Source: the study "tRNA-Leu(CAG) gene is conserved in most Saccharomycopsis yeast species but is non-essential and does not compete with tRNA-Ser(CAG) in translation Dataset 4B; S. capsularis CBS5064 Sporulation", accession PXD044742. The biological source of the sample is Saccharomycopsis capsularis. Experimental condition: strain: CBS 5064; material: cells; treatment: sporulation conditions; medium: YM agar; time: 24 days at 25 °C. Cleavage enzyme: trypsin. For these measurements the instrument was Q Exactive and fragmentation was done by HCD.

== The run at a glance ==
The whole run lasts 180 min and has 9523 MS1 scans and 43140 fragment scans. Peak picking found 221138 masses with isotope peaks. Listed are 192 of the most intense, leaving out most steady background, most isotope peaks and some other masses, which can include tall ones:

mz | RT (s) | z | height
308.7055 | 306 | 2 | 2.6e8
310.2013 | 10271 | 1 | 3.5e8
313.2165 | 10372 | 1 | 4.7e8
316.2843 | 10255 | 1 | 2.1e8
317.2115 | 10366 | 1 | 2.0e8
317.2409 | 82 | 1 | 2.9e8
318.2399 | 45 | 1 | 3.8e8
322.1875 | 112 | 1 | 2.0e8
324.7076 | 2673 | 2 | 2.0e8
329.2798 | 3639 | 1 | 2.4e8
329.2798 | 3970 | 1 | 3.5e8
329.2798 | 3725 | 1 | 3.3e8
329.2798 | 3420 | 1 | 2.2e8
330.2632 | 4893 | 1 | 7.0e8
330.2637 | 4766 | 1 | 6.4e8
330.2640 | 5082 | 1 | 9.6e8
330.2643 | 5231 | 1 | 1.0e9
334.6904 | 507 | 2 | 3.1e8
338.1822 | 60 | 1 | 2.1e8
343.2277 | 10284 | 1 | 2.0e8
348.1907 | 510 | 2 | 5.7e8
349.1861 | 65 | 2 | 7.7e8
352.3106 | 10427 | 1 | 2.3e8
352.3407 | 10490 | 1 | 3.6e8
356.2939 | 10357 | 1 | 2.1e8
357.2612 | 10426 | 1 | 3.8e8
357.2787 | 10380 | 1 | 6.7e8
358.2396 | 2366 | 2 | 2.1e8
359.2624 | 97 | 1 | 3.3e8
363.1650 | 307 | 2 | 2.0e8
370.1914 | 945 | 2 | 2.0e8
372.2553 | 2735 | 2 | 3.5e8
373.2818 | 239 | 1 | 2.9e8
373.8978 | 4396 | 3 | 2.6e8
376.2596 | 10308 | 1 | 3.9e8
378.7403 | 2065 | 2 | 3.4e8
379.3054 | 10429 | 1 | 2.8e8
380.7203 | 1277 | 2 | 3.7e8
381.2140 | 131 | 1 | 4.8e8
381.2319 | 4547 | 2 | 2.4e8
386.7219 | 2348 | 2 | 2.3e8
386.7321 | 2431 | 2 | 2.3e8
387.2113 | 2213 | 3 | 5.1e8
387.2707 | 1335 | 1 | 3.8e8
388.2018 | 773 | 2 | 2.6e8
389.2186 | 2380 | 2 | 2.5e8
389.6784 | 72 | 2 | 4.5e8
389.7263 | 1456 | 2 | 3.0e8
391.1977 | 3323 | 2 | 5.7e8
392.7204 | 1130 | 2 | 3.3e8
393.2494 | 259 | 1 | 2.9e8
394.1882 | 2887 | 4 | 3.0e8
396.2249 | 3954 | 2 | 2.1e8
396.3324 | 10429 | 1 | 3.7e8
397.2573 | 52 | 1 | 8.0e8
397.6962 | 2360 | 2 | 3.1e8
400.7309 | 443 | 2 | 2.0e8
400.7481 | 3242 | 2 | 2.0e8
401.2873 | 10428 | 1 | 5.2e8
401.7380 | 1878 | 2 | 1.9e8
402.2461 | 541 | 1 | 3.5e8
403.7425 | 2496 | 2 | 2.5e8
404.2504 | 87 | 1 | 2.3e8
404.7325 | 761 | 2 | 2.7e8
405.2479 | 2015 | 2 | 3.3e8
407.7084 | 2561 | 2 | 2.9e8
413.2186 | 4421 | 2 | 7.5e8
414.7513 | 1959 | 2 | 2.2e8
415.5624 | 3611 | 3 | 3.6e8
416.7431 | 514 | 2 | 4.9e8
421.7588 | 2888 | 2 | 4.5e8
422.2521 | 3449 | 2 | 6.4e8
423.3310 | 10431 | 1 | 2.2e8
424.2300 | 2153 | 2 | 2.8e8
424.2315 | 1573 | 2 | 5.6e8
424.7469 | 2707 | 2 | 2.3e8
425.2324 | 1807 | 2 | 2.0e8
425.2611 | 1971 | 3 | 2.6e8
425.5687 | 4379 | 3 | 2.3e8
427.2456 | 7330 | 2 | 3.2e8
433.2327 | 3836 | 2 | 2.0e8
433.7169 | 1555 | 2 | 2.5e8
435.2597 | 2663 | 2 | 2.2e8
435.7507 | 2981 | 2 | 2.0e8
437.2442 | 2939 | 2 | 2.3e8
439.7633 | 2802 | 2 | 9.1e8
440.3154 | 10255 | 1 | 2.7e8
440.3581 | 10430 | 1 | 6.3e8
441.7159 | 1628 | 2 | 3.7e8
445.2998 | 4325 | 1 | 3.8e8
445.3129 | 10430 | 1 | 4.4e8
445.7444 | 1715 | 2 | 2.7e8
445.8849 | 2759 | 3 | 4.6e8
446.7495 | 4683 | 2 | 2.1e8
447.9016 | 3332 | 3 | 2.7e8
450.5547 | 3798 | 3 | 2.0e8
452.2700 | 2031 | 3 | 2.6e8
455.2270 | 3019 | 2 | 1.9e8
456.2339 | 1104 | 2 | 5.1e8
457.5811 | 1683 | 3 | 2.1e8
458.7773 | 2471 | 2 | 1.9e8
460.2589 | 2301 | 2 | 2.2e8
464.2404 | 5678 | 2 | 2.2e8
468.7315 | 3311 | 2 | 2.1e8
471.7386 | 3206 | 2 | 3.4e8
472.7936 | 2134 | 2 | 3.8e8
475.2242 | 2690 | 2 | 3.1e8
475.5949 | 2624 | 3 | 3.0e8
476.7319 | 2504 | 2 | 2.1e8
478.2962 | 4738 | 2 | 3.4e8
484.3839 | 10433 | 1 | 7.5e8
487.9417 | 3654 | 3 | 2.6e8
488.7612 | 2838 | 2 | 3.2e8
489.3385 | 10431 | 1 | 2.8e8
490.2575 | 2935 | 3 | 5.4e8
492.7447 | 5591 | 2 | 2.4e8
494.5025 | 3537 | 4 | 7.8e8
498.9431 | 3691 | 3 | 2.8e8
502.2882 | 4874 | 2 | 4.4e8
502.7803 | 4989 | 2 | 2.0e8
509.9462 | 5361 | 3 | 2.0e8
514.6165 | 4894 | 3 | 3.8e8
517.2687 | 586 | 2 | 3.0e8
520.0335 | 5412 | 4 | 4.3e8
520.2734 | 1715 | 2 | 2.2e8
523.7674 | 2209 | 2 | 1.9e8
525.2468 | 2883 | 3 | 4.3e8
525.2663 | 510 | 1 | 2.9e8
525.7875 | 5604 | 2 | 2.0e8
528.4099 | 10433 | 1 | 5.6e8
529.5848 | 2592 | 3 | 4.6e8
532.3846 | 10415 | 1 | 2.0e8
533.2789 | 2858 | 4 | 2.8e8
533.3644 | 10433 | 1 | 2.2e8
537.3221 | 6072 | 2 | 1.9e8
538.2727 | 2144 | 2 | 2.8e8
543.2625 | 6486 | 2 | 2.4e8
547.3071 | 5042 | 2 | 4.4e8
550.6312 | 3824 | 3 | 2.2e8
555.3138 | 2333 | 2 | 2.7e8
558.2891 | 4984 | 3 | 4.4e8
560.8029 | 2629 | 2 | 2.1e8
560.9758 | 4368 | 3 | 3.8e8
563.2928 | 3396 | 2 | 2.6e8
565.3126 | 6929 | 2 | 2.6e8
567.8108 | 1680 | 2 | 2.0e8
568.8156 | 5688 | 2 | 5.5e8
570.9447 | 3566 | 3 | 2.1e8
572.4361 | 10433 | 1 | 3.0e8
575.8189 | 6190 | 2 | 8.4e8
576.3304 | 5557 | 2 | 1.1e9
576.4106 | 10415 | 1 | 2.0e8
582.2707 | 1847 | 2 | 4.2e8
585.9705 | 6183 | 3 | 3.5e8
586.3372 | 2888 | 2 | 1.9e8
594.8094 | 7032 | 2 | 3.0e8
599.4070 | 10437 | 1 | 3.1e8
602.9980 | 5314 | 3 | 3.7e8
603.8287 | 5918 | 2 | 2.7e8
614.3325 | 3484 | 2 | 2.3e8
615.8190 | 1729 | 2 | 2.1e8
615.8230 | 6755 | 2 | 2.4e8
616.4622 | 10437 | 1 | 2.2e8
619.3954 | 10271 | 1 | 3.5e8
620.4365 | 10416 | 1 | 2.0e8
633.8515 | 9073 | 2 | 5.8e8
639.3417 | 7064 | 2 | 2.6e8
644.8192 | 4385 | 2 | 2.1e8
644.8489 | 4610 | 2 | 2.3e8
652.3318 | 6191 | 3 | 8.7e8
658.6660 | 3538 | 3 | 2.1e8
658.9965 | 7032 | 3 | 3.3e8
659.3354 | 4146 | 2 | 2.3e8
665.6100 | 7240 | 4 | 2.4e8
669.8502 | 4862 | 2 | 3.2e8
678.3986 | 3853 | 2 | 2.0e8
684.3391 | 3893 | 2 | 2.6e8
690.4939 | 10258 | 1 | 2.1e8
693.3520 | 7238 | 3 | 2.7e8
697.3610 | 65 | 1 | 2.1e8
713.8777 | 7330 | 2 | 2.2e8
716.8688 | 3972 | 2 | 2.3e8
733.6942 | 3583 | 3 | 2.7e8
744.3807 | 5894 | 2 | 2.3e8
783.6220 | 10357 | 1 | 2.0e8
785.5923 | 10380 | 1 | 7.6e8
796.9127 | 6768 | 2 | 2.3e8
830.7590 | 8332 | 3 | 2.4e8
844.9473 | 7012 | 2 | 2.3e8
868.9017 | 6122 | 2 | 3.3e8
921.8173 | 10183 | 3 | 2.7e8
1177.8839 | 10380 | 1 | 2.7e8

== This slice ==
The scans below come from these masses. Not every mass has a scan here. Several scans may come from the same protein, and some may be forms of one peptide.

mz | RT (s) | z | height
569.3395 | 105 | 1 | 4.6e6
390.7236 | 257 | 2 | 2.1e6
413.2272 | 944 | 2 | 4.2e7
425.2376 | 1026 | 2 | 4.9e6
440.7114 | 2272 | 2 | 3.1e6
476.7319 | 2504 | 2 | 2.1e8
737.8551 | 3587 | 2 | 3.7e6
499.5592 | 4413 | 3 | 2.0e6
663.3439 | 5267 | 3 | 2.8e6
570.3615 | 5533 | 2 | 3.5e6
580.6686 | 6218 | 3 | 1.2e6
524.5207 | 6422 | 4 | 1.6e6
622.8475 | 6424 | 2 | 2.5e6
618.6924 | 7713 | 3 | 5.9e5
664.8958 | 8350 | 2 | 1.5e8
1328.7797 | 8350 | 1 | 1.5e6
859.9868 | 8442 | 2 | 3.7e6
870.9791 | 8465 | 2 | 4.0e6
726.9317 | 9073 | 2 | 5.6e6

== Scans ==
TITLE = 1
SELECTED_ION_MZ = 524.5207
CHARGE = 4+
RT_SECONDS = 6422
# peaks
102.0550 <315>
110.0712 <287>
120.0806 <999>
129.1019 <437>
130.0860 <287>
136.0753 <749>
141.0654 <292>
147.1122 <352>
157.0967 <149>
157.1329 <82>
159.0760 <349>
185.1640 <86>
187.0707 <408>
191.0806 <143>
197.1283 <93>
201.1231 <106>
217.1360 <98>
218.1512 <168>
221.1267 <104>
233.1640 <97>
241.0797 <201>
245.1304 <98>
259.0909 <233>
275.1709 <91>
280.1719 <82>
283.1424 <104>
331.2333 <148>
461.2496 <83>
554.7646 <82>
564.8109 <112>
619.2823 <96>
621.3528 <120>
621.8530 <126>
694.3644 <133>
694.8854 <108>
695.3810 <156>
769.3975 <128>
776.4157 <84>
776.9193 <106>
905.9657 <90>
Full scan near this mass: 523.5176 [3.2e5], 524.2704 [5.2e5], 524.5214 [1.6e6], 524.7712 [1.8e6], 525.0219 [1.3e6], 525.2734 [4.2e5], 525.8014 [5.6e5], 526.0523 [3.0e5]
Labelled peaks: none made
Candidate peptides: unassigned

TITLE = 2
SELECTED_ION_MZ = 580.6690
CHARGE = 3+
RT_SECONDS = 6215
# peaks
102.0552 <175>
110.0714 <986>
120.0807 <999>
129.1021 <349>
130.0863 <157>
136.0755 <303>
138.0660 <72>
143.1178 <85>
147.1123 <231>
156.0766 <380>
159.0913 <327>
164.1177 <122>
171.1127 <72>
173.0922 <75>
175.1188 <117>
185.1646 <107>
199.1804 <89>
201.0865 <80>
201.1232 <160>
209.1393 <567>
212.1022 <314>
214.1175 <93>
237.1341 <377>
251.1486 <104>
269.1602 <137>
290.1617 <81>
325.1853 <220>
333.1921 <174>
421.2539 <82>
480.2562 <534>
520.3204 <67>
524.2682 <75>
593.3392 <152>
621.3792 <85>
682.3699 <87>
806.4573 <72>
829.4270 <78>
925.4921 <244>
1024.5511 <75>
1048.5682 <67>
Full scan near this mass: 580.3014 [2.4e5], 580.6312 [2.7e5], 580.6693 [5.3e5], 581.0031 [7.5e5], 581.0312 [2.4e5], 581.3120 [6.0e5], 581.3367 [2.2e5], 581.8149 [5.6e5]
Labelled peaks: 156.0766 = y1, 269.1602 = y2, 480.2562 = y4, 593.3392 = y5, 806.4573 = y8, 421.2539 = b4, 520.3204 = b5, 621.3792 = b6, 1048.5682 = b11, 138.0660 = y1-H2O, 251.1486 = y2-H2O, 199.1804 = a2, 214.1175 = int(GGV), 325.1853 = int(LPN), 102.0552 = imm E, 110.0714 = imm H
Candidate peptides:
1. LLGHVTIAEGGVLPNIH, probability 0.99
From: Histone H2A (DASC09_032250, A0AAV5QVS3, Saccharomycopsis crataegensis)

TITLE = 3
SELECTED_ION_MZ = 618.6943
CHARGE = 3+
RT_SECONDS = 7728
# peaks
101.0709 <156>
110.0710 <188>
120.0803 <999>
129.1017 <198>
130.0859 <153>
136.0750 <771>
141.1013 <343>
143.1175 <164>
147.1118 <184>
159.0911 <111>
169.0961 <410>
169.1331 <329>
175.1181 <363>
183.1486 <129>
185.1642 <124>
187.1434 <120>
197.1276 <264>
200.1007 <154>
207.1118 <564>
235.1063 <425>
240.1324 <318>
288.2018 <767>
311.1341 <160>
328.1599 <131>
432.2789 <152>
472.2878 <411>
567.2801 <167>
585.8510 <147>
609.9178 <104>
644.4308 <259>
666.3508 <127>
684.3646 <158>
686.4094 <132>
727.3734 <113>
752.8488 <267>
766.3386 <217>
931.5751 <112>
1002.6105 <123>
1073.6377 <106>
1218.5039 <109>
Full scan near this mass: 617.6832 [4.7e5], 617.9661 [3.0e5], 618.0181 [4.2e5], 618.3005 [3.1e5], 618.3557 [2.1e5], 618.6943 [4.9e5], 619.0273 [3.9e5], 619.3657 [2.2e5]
Labelled peaks: 147.1118 = y1, 432.2789 = y4, 644.4308 = y6, 931.5751 = y9, 1002.6105 = y10, 1073.6377 = y11, 585.8510 = y12++, 200.1007 = b2, 328.1599 = b3, 684.3646 = b7, 129.1017 = y1-H2O, 130.0859 = y1-NH3, 311.1341 = b3-NH3, 567.2801 = b6-H2O, 666.3508 = b7-H2O, 101.0709 = a1, 240.1324 = int(PAA)
Candidate peptides:
1. QAQASVVPAASSLVITALK, probability 0.99
From: L15 (DASC09_050750, A0AAV5QS56, Saccharomycopsis crataegensis)

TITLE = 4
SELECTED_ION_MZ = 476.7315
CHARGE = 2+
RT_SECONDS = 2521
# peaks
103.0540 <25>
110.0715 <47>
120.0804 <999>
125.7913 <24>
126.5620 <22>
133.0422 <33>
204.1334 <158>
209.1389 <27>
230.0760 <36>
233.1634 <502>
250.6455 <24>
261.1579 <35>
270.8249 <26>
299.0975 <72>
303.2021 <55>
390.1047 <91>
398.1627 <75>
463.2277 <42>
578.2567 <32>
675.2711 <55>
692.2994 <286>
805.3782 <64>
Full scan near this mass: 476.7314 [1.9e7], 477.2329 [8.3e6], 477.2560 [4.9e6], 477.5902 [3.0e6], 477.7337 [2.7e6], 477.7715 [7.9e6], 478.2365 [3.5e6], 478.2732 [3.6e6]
Labelled peaks: 204.1334 = y2, 303.2021 = y3, 463.2277 = y4, 578.2567 = y5, 692.2994 = y6, 805.3782 = y7, 261.1579 = b2, 675.2711 = y6-NH3, 233.1634 = a2, 230.0760 = int(ND), 390.1047 = int(NDC(+57.02)), 120.0804 = imm F, 133.0422 = imm C(cam)
Candidate peptides:
1. FLNDC(+57.02)VGK, probability 0.99
From: Phosphoglycerate kinase (DASC09_031200, A0AAV5QN90, Saccharomycopsis crataegensis)

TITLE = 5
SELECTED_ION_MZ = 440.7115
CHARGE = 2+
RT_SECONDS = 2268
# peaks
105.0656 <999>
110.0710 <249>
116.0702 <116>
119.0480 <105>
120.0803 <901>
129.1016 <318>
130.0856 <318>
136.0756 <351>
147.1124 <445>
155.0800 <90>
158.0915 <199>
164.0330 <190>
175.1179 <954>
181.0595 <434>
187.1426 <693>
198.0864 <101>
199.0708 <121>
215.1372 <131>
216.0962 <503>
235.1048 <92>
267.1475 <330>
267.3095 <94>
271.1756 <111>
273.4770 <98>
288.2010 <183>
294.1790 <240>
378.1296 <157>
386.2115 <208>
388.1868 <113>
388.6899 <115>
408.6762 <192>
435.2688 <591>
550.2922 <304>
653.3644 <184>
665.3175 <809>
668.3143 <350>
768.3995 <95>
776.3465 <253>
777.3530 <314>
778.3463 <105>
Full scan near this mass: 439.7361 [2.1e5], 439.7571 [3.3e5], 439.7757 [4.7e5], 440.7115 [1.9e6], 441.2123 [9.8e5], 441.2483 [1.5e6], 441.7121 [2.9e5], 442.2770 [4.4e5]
Labelled peaks: 175.1179 = y1, 288.2010 = y2, 435.2688 = y3, 550.2922 = y4, 665.3175 = y5, 216.0962 = b2, 158.0915 = y1-NH3, 271.1756 = y2-NH3, 776.3465 = y6-NH3, 388.1868 = y6-H2O++, 198.0864 = b2-H2O, 199.0708 = b2-NH3, 378.1296 = int(DDF), 120.0803 = imm F
Candidate peptides:
1. SQDDFIR, probability 0.90
From: Sphingolipid transporter (DASC09_022450, A0AAV5QK93, Saccharomycopsis crataegensis)

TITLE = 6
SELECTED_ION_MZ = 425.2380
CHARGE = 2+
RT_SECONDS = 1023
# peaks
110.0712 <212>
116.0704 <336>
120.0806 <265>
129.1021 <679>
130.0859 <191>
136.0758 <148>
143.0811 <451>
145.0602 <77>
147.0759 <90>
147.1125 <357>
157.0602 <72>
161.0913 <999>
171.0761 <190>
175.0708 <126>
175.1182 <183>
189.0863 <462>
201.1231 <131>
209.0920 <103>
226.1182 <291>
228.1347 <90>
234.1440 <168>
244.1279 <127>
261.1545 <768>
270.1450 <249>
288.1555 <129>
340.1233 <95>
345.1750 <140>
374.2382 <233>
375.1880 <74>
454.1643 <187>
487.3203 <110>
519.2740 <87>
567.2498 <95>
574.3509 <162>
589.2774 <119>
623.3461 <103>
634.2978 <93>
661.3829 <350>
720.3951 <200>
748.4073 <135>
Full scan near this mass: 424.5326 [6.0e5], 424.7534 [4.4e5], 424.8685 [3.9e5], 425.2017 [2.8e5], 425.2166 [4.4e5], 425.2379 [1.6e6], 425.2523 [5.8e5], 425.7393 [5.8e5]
Labelled peaks: 147.1125 = y1, 261.1545 = y2, 374.2382 = y3, 487.3203 = y4, 574.3509 = y5, 661.3829 = y6, 748.4073 = y7, 189.0863 = b2, 129.1021 = y1-H2O, 130.0859 = y1-NH3, 244.1279 = y2-NH3, 171.0761 = b2-H2O, 161.0913 = a2, 147.0759 = int(SS-CO), 157.0602 = int(SS-H2O), 175.0708 = int(SS), 201.1231 = int(SL), 228.1347 = int(IN), 270.1450 = int(SSL-H2O), 288.1555 = int(SSL), 375.1880 = int(SSSL)
Candidate peptides:
1. TSSSLINK, probability 0.99
From: Fatty acid synthase subunit alpha (DASC09_027220, A0AAV5QKT0, Saccharomycopsis crataegensis)

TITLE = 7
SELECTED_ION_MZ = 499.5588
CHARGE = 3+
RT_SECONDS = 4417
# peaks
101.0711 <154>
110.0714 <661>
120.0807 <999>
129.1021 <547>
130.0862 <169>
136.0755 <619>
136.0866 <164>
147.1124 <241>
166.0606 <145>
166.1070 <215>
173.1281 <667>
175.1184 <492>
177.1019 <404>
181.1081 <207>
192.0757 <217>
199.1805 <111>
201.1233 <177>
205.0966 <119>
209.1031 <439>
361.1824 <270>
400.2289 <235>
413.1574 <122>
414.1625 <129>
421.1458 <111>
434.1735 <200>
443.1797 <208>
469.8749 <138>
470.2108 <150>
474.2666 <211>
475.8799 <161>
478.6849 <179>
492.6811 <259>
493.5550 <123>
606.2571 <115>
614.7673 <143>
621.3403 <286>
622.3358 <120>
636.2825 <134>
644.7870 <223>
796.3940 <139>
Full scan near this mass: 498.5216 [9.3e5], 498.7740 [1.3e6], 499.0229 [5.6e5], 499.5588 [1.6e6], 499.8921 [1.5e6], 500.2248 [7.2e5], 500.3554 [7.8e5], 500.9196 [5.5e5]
Labelled peaks: none made
Candidate peptides: unidentified

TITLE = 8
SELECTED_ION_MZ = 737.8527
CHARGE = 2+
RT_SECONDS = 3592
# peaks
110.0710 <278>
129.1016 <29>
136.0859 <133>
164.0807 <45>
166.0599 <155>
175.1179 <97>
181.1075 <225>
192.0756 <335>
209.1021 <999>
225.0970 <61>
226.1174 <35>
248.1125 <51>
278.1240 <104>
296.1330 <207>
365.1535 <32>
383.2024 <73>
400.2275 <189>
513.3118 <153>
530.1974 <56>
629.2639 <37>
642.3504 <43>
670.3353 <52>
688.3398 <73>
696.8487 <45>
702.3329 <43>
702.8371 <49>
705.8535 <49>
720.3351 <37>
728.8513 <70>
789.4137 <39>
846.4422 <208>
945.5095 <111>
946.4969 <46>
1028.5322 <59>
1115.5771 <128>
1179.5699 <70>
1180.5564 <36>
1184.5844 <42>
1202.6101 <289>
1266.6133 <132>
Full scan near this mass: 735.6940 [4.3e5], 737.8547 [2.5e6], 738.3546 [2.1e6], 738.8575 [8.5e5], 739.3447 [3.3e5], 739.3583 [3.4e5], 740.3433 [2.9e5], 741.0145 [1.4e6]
Labelled peaks: 175.1179 = y1, 400.2275 = y3, 513.3118 = y4, 642.3504 = y5, 789.4137 = y6, 846.4422 = y7, 945.5095 = y8, 1179.5699 = y10, 1266.6133 = y11, 702.3329 = y12++, 209.1021 = b2, 296.1330 = b3, 530.1974 = b5, 629.2639 = b6, 383.2024 = y3-NH3, 1115.5771 = y10-CH4SO, 1202.6101 = y11-CH4SO, 670.3353 = y12-CH4SO++, 278.1240 = b3-H2O, 365.1535 = b4-H2O, 181.1075 = a2, 705.8535 = parent-CH4SO++, 728.8513 = parent-H2O++, 225.0970 = int(HS), 226.1174 = int(PQ), 110.0710 = imm H, 702.8371 = y12++ 13C
Candidate peptides:
1. AHSSM(+15.99)VGFELPQR, probability 0.90
From: Phosphoglycerate kinase (DASC09_031200, A0AAV5QN90, Saccharomycopsis crataegensis)

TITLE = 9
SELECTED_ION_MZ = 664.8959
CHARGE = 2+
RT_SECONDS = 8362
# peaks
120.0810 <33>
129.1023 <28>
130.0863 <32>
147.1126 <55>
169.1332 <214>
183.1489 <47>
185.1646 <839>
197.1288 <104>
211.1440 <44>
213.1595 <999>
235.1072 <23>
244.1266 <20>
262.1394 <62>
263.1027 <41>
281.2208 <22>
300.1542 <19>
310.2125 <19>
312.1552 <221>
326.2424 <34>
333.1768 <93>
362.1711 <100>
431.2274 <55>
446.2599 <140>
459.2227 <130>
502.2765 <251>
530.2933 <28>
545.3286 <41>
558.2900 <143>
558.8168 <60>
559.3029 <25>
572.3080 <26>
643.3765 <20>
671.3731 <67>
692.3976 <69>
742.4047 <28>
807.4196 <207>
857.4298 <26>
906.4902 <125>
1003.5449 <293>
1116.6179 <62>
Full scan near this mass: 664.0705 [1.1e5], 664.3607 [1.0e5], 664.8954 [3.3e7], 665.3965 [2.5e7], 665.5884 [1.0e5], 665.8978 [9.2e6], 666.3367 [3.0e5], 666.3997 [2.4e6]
Labelled peaks: 147.1126 = y1, 262.1394 = y2, 333.1768 = y3, 446.2599 = y4, 545.3286 = y5, 692.3976 = y6, 807.4196 = y7, 906.4902 = y8, 1003.5449 = y9, 502.2765 = y9++, 1116.6179 = y10, 558.8168 = y10++, 213.1595 = b2, 326.2424 = b3, 129.1023 = y1-H2O, 130.0863 = y1-NH3, 244.1266 = y2-H2O, 185.1646 = a2, 169.1332 = int(PV-CO), 183.1489 = int(LP-CO), 197.1288 = int(PV), 211.1440 = int(LP), 235.1072 = int(DF-CO), 263.1027 = int(DF), 300.1542 = int(IAD), 310.2125 = int(VLP), 312.1552 = int(PVD), 362.1711 = int(VDF), 459.2227 = int(PVDF), 558.2900 = int(PVDFV), 671.3731 = int(PVDFVI), 120.0810 = imm F
Candidate peptides:
1. IVLPVDFVIADK, probability 0.99
From: Phosphoglycerate kinase (DASC09_031200, A0AAV5QN90, Saccharomycopsis crataegensis)

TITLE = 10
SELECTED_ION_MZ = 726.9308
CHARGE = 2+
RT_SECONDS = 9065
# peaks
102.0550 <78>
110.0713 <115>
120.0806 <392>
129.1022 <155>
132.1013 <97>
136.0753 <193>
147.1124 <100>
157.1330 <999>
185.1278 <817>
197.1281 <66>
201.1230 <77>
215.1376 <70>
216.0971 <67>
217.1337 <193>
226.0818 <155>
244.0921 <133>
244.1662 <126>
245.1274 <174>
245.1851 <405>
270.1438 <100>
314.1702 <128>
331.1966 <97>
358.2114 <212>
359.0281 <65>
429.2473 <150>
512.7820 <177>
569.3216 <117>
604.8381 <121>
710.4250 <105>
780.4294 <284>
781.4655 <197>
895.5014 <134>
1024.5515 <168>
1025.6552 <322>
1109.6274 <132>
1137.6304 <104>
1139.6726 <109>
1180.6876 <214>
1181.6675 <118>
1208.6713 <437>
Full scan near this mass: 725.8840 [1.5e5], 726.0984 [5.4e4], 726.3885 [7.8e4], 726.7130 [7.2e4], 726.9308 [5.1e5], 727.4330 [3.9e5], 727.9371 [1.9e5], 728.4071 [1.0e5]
Labelled peaks: 132.1013 = y1, 245.1851 = y2, 1025.6552 = y9, 1139.6726 = y10, 185.1278 = b2, 314.1702 = b3, 780.4294 = b7, 1024.5515 = b9, 512.7820 = b9++, 1137.6304 = b10, 569.3216 = b10++, 1208.6713 = b11, 604.8381 = b11++, 157.1330 = a2, 197.1281 = int(PV), 216.0971 = int(EN-CO), 217.1337 = int(PF-CO), 226.0818 = int(EN-H2O), 244.0921 = int(EN), 245.1274 = int(PF), 358.2114 = int(PFL), 429.2473 = int(PFLA), 102.0550 = imm E, 120.0806 = imm F
Candidate peptides:
1. ALENPVRPFLAIL, probability 0.99
From: Phosphoglycerate kinase (DASC09_031200, A0AAV5QN90, Saccharomycopsis crataegensis)

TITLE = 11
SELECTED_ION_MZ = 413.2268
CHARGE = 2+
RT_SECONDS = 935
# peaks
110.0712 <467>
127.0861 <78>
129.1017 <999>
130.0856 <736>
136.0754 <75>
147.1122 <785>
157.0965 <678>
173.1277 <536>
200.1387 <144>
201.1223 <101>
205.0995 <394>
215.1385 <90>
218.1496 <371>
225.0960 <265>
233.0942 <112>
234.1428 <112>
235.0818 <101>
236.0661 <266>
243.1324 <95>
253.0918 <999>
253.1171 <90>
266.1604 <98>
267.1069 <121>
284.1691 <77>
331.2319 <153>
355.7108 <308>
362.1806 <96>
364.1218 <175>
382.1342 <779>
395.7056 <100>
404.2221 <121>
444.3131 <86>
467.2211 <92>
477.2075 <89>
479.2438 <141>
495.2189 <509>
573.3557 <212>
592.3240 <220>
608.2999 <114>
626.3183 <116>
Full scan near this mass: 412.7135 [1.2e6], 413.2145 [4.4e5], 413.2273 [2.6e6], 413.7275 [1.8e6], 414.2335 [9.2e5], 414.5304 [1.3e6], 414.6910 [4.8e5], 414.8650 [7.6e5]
Labelled peaks: 147.1122 = y1, 218.1496 = y2, 331.2319 = y3, 444.3131 = y4, 573.3557 = y5, 355.7108 = y6++, 253.0918 = b2, 382.1342 = b3, 495.2189 = b4, 608.2999 = b5, 129.1017 = y1-H2O, 130.0856 = y1-NH3, 200.1387 = y2-H2O, 201.1223 = y2-NH3, 235.0818 = b2-H2O, 364.1218 = b3-H2O, 477.2075 = b4-H2O, 225.0960 = a2, 467.2211 = a4, 404.2221 = parent-H2O++, 215.1385 = int(EI-CO), 243.1324 = int(EI), 267.1069 = int(HE), 110.0712 = imm H
Candidate peptides:
1. DHEILAK, probability 0.99
From: Hsp10 protein (DASC09_005420, A0AAV5QEZ1, Saccharomycopsis crataegensis)

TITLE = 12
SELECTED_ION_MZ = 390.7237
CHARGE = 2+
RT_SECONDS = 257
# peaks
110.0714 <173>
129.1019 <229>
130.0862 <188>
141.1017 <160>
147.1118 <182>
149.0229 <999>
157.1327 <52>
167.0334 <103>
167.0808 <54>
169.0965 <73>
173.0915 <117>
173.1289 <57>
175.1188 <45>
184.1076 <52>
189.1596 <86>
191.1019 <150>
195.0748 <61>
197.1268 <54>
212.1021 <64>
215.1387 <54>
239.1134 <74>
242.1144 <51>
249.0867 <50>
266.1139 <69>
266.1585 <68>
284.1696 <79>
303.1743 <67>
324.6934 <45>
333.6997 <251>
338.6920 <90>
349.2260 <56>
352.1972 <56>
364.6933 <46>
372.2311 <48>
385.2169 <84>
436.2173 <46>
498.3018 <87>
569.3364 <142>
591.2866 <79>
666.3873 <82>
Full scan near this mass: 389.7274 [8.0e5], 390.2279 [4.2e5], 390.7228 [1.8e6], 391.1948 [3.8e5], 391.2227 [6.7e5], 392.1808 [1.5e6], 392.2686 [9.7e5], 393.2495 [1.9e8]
Labelled peaks: 147.1118 = y1, 284.1696 = y2, 385.2169 = y3, 498.3018 = y4, 569.3364 = y5, 666.3873 = y6, 333.6997 = y6++, 212.1021 = b2, 129.1019 = y1-H2O, 130.0862 = y1-NH3, 266.1585 = y2-H2O, 324.6934 = y6-H2O++, 195.0748 = b2-NH3, 266.1139 = b3-NH3, 184.1076 = a2, 352.1972 = int(ITH), 110.0714 = imm H
Candidate peptides:
1. NPAITHK, probability 0.98
From: Ubx5 protein (DASC09_020290, A0AAV5QIY8, Saccharomycopsis crataegensis)

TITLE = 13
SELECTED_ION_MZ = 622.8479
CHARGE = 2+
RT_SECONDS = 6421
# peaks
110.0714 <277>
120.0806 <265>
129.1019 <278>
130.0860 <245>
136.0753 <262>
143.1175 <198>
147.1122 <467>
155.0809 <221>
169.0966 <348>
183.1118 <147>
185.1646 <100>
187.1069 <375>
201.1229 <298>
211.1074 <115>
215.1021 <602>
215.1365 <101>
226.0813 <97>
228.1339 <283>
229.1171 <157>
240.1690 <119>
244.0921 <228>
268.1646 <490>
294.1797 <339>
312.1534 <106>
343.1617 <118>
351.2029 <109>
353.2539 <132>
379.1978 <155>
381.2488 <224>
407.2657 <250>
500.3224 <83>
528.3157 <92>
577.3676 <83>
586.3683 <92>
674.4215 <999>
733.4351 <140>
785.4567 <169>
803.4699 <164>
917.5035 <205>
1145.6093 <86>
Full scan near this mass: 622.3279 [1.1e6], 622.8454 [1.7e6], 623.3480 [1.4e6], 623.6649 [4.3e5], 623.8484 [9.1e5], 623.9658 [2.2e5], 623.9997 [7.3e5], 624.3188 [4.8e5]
Labelled peaks: 147.1122 = y1, 294.1797 = y2, 407.2657 = y3, 577.3676 = y5, 674.4215 = y6, 803.4699 = y7, 917.5035 = y8, 1145.6093 = y10, 215.1021 = b2, 129.1019 = y1-H2O, 130.0860 = y1-NH3, 785.4567 = y7-H2O, 187.1069 = a2, 155.0809 = int(PG), 201.1229 = int(DL-CO), 226.0813 = int(NE-H2O), 228.1339 = int(LN), 229.1171 = int(DL), 244.0921 = int(NE), 268.1646 = int(PGI), 343.1617 = int(DLN), 381.2488 = int(PGIL), 528.3157 = int(PGILF), 120.0806 = imm F
Candidate peptides:
1. VDLNEPGILFK, probability 0.99
From: Ubiquitin carboxyl-terminal hydrolase (DASC09_002080, A0AAV5QDI7, Saccharomycopsis crataegensis)

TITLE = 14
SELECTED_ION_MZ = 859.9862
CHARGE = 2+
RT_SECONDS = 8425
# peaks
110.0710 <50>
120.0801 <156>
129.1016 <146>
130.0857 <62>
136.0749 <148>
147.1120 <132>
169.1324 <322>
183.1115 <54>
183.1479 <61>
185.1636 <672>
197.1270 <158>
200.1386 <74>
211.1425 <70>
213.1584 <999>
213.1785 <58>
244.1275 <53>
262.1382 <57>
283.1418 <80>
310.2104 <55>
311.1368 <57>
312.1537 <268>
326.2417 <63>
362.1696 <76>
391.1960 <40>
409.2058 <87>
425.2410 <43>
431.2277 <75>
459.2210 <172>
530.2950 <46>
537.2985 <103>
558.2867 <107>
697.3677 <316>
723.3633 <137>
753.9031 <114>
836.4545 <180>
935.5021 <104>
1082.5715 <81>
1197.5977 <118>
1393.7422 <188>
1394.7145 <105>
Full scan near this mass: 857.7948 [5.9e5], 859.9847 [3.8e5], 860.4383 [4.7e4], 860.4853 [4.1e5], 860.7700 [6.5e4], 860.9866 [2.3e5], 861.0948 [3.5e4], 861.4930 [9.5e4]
Against scan 9, this peptide measures about 390.18 Da heavier. Recurring here: scan 9's b2, b3, y1 and y2. Shifted by that mass: scan 9's y3 to 723.3633 (y6 here), y4 to 836.4545 (y7 here), y6 to 1082.5715 (y9 here), y7 to 1197.5977 (y10 here), y9 to 1393.7422 (y12 here).
Labelled peaks: 147.1120 = y1, 262.1382 = y2, 409.2058 = y3, 537.2985 = y4, 723.3633 = y6, 836.4545 = y7, 1082.5715 = y9, 1197.5977 = y10, 1393.7422 = y12, 697.3677 = y12++, 753.9031 = y13++, 213.1584 = b2, 326.2417 = b3, 129.1016 = y1-H2O, 130.0857 = y1-NH3, 244.1275 = y2-H2O, 391.1960 = y3-H2O, 185.1636 = a2, 169.1324 = int(PV-CO), 183.1479 = int(LP-CO), 197.1270 = int(PV), 211.1425 = int(LP), 310.2104 = int(VLP), 312.1537 = int(PVD), 362.1696 = int(VDF), 459.2210 = int(PVDF), 558.2867 = int(PVDFV), 120.0801 = imm F
Candidate peptides:
1. IVLPVDFVIADKFDK, probability 0.99
From: Phosphoglycerate kinase (DASC09_031200, A0AAV5QN90, Saccharomycopsis crataegensis)

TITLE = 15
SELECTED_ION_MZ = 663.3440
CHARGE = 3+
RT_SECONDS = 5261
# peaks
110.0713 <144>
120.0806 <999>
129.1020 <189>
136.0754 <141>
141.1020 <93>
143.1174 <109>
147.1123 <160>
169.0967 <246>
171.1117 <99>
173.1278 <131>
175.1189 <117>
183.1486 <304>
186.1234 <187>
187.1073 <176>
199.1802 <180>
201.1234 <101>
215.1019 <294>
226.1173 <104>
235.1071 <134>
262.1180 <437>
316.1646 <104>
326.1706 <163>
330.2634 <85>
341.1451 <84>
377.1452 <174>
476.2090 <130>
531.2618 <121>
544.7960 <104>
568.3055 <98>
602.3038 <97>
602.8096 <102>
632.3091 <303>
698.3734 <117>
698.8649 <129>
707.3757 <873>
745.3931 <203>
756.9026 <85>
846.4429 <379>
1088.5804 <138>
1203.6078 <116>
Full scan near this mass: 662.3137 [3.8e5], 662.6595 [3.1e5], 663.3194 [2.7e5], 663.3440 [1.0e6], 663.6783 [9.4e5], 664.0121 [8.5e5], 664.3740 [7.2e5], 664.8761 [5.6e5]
Labelled peaks: 175.1189 = y1, 531.2618 = y4, 632.3091 = y5, 745.3931 = y6, 846.4429 = y7, 1088.5804 = y9, 544.7960 = y9++, 1203.6078 = y10, 602.3038 = y10++, 707.3757 = y12++, 756.9026 = y13++, 215.1019 = b2, 476.2090 = b4, 698.3734 = y12-H2O++, 698.8649 = y12-NH3++, 187.1073 = a2, 262.1180 = int(FN), 326.1706 = int(PLD), 377.1452 = int(DFN), 568.3055 = int(PLDGK(+57.02)), 120.0806 = imm F, 602.8096 = y10++ 13C
Candidate peptides:
1. VDFNVPLDGK(+57.02)TITNNQR, probability 0.75
From: Phosphoglycerate kinase (DASC09_031200, A0AAV5QN90, Saccharomycopsis crataegensis), if the peptide is right

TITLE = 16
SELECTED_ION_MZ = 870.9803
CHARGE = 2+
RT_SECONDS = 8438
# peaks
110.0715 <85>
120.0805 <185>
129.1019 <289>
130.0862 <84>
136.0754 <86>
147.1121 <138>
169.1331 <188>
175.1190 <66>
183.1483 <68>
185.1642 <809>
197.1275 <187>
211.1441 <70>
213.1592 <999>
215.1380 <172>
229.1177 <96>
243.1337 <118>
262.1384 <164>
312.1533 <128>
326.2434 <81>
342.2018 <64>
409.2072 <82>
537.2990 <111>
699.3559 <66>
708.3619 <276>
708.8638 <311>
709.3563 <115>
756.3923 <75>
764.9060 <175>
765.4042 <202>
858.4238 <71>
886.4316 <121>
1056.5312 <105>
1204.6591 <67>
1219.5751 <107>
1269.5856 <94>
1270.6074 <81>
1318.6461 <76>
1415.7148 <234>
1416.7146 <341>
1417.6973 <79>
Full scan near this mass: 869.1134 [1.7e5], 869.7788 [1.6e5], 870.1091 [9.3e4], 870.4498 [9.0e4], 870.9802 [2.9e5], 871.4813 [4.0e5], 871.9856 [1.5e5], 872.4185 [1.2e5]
Relative to scan 14, the neutral mass is about 21.99 Da heavier. Recurring here: scan 14's b2, b3, y1, y2, y3 and y4. Moved by the same mass, divided by the ion's charge: that scan's y7 to 858.4238, y10 to 1219.5751, y12 to 1415.7148, y12++ to 708.3619, y13++ to 764.9060.
Labelled peaks: 147.1121 = y1, 262.1384 = y2, 409.2072 = y3, 537.2990 = y4, 858.4238 = y7, 1219.5751 = y10, 1318.6461 = y11, 1415.7148 = y12, 708.3619 = y12++, 764.9060 = y13++, 213.1592 = b2, 326.2434 = b3, 1204.6591 = b11, 129.1019 = y1-H2O, 130.0862 = y1-NH3, 699.3559 = y12-H2O++, 756.3923 = y13-NH3++, 185.1642 = a2, 169.1331 = int(PV-CO), 183.1483 = int(LP-CO), 197.1275 = int(PV), 211.1441 = int(LP), 312.1533 = int(PVD), 120.0805 = imm F, 708.8638 = y12++ 13C, 765.4042 = y13++ 13C, 1416.7146 = y12 13C
Candidate peptides:
1. IVLPVDFVIADKFDK, carrying a sodium ion in place of a proton (+21.982 Da) at an undetermined site, probability 0.90
From: Phosphoglycerate kinase (DASC09_031200, A0AAV5QN90, Saccharomycopsis crataegensis)

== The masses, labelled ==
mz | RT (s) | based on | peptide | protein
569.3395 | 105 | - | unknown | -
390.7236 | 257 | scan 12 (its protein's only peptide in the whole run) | NPAITHK | Ubx5 protein (A0AAV5QIY8) (rests on one peptide)
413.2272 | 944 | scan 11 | DHEILAK | Hsp10 protein (A0AAV5QEZ1)
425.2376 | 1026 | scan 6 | TSSSLINK | Fatty acid synthase subunit alpha (A0AAV5QKT0)
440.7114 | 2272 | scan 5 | SQDDFIR | Sphingolipid transporter (A0AAV5QK93)
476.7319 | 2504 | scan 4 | FLNDC(+57.02)VGK | Phosphoglycerate kinase (A0AAV5QN90)
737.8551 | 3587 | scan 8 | AHSSM(+15.99)VGFELPQR | Phosphoglycerate kinase (A0AAV5QN90)
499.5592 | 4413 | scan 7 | unknown | -
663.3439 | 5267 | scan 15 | VDFNVPLDGK(+57.02)TITNNQR (uncertain) | Phosphoglycerate kinase (A0AAV5QN90), if the peptide is right
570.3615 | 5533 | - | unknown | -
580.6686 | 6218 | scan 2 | LLGHVTIAEGGVLPNIH | Histone H2A (A0AAV5QVS3)
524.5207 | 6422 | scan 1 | unknown | -
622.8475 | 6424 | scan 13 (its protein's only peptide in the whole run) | VDLNEPGILFK | Ubiquitin carboxyl-terminal hydrolase (A0AAV5QDI7) (rests on one peptide)
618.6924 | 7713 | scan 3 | QAQASVVPAASSLVITALK | L15 (A0AAV5QS56)
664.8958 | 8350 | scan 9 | IVLPVDFVIADK | Phosphoglycerate kinase (A0AAV5QN90)
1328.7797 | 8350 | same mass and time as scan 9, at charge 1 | IVLPVDFVIADK | Phosphoglycerate kinase (A0AAV5QN90)
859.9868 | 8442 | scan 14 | IVLPVDFVIADKFDK | Phosphoglycerate kinase (A0AAV5QN90)
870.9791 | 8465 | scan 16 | IVLPVDFVIADKFDK + a sodium ion in place of a proton (+21.982 Da) (site open) | Phosphoglycerate kinase (A0AAV5QN90)
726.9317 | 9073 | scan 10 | ALENPVRPFLAIL | Phosphoglycerate kinase (A0AAV5QN90)

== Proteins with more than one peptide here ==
- Scans 4, 8, 9, 10, 14 and 16: 5 peptides of Phosphoglycerate kinase (DASC09_031200, A0AAV5QN90, Saccharomycopsis crataegensis). These scans cover residues 94-101, 170-182, 198-210 and 278-292 of its 416 residues. Scan 15 may belong here too.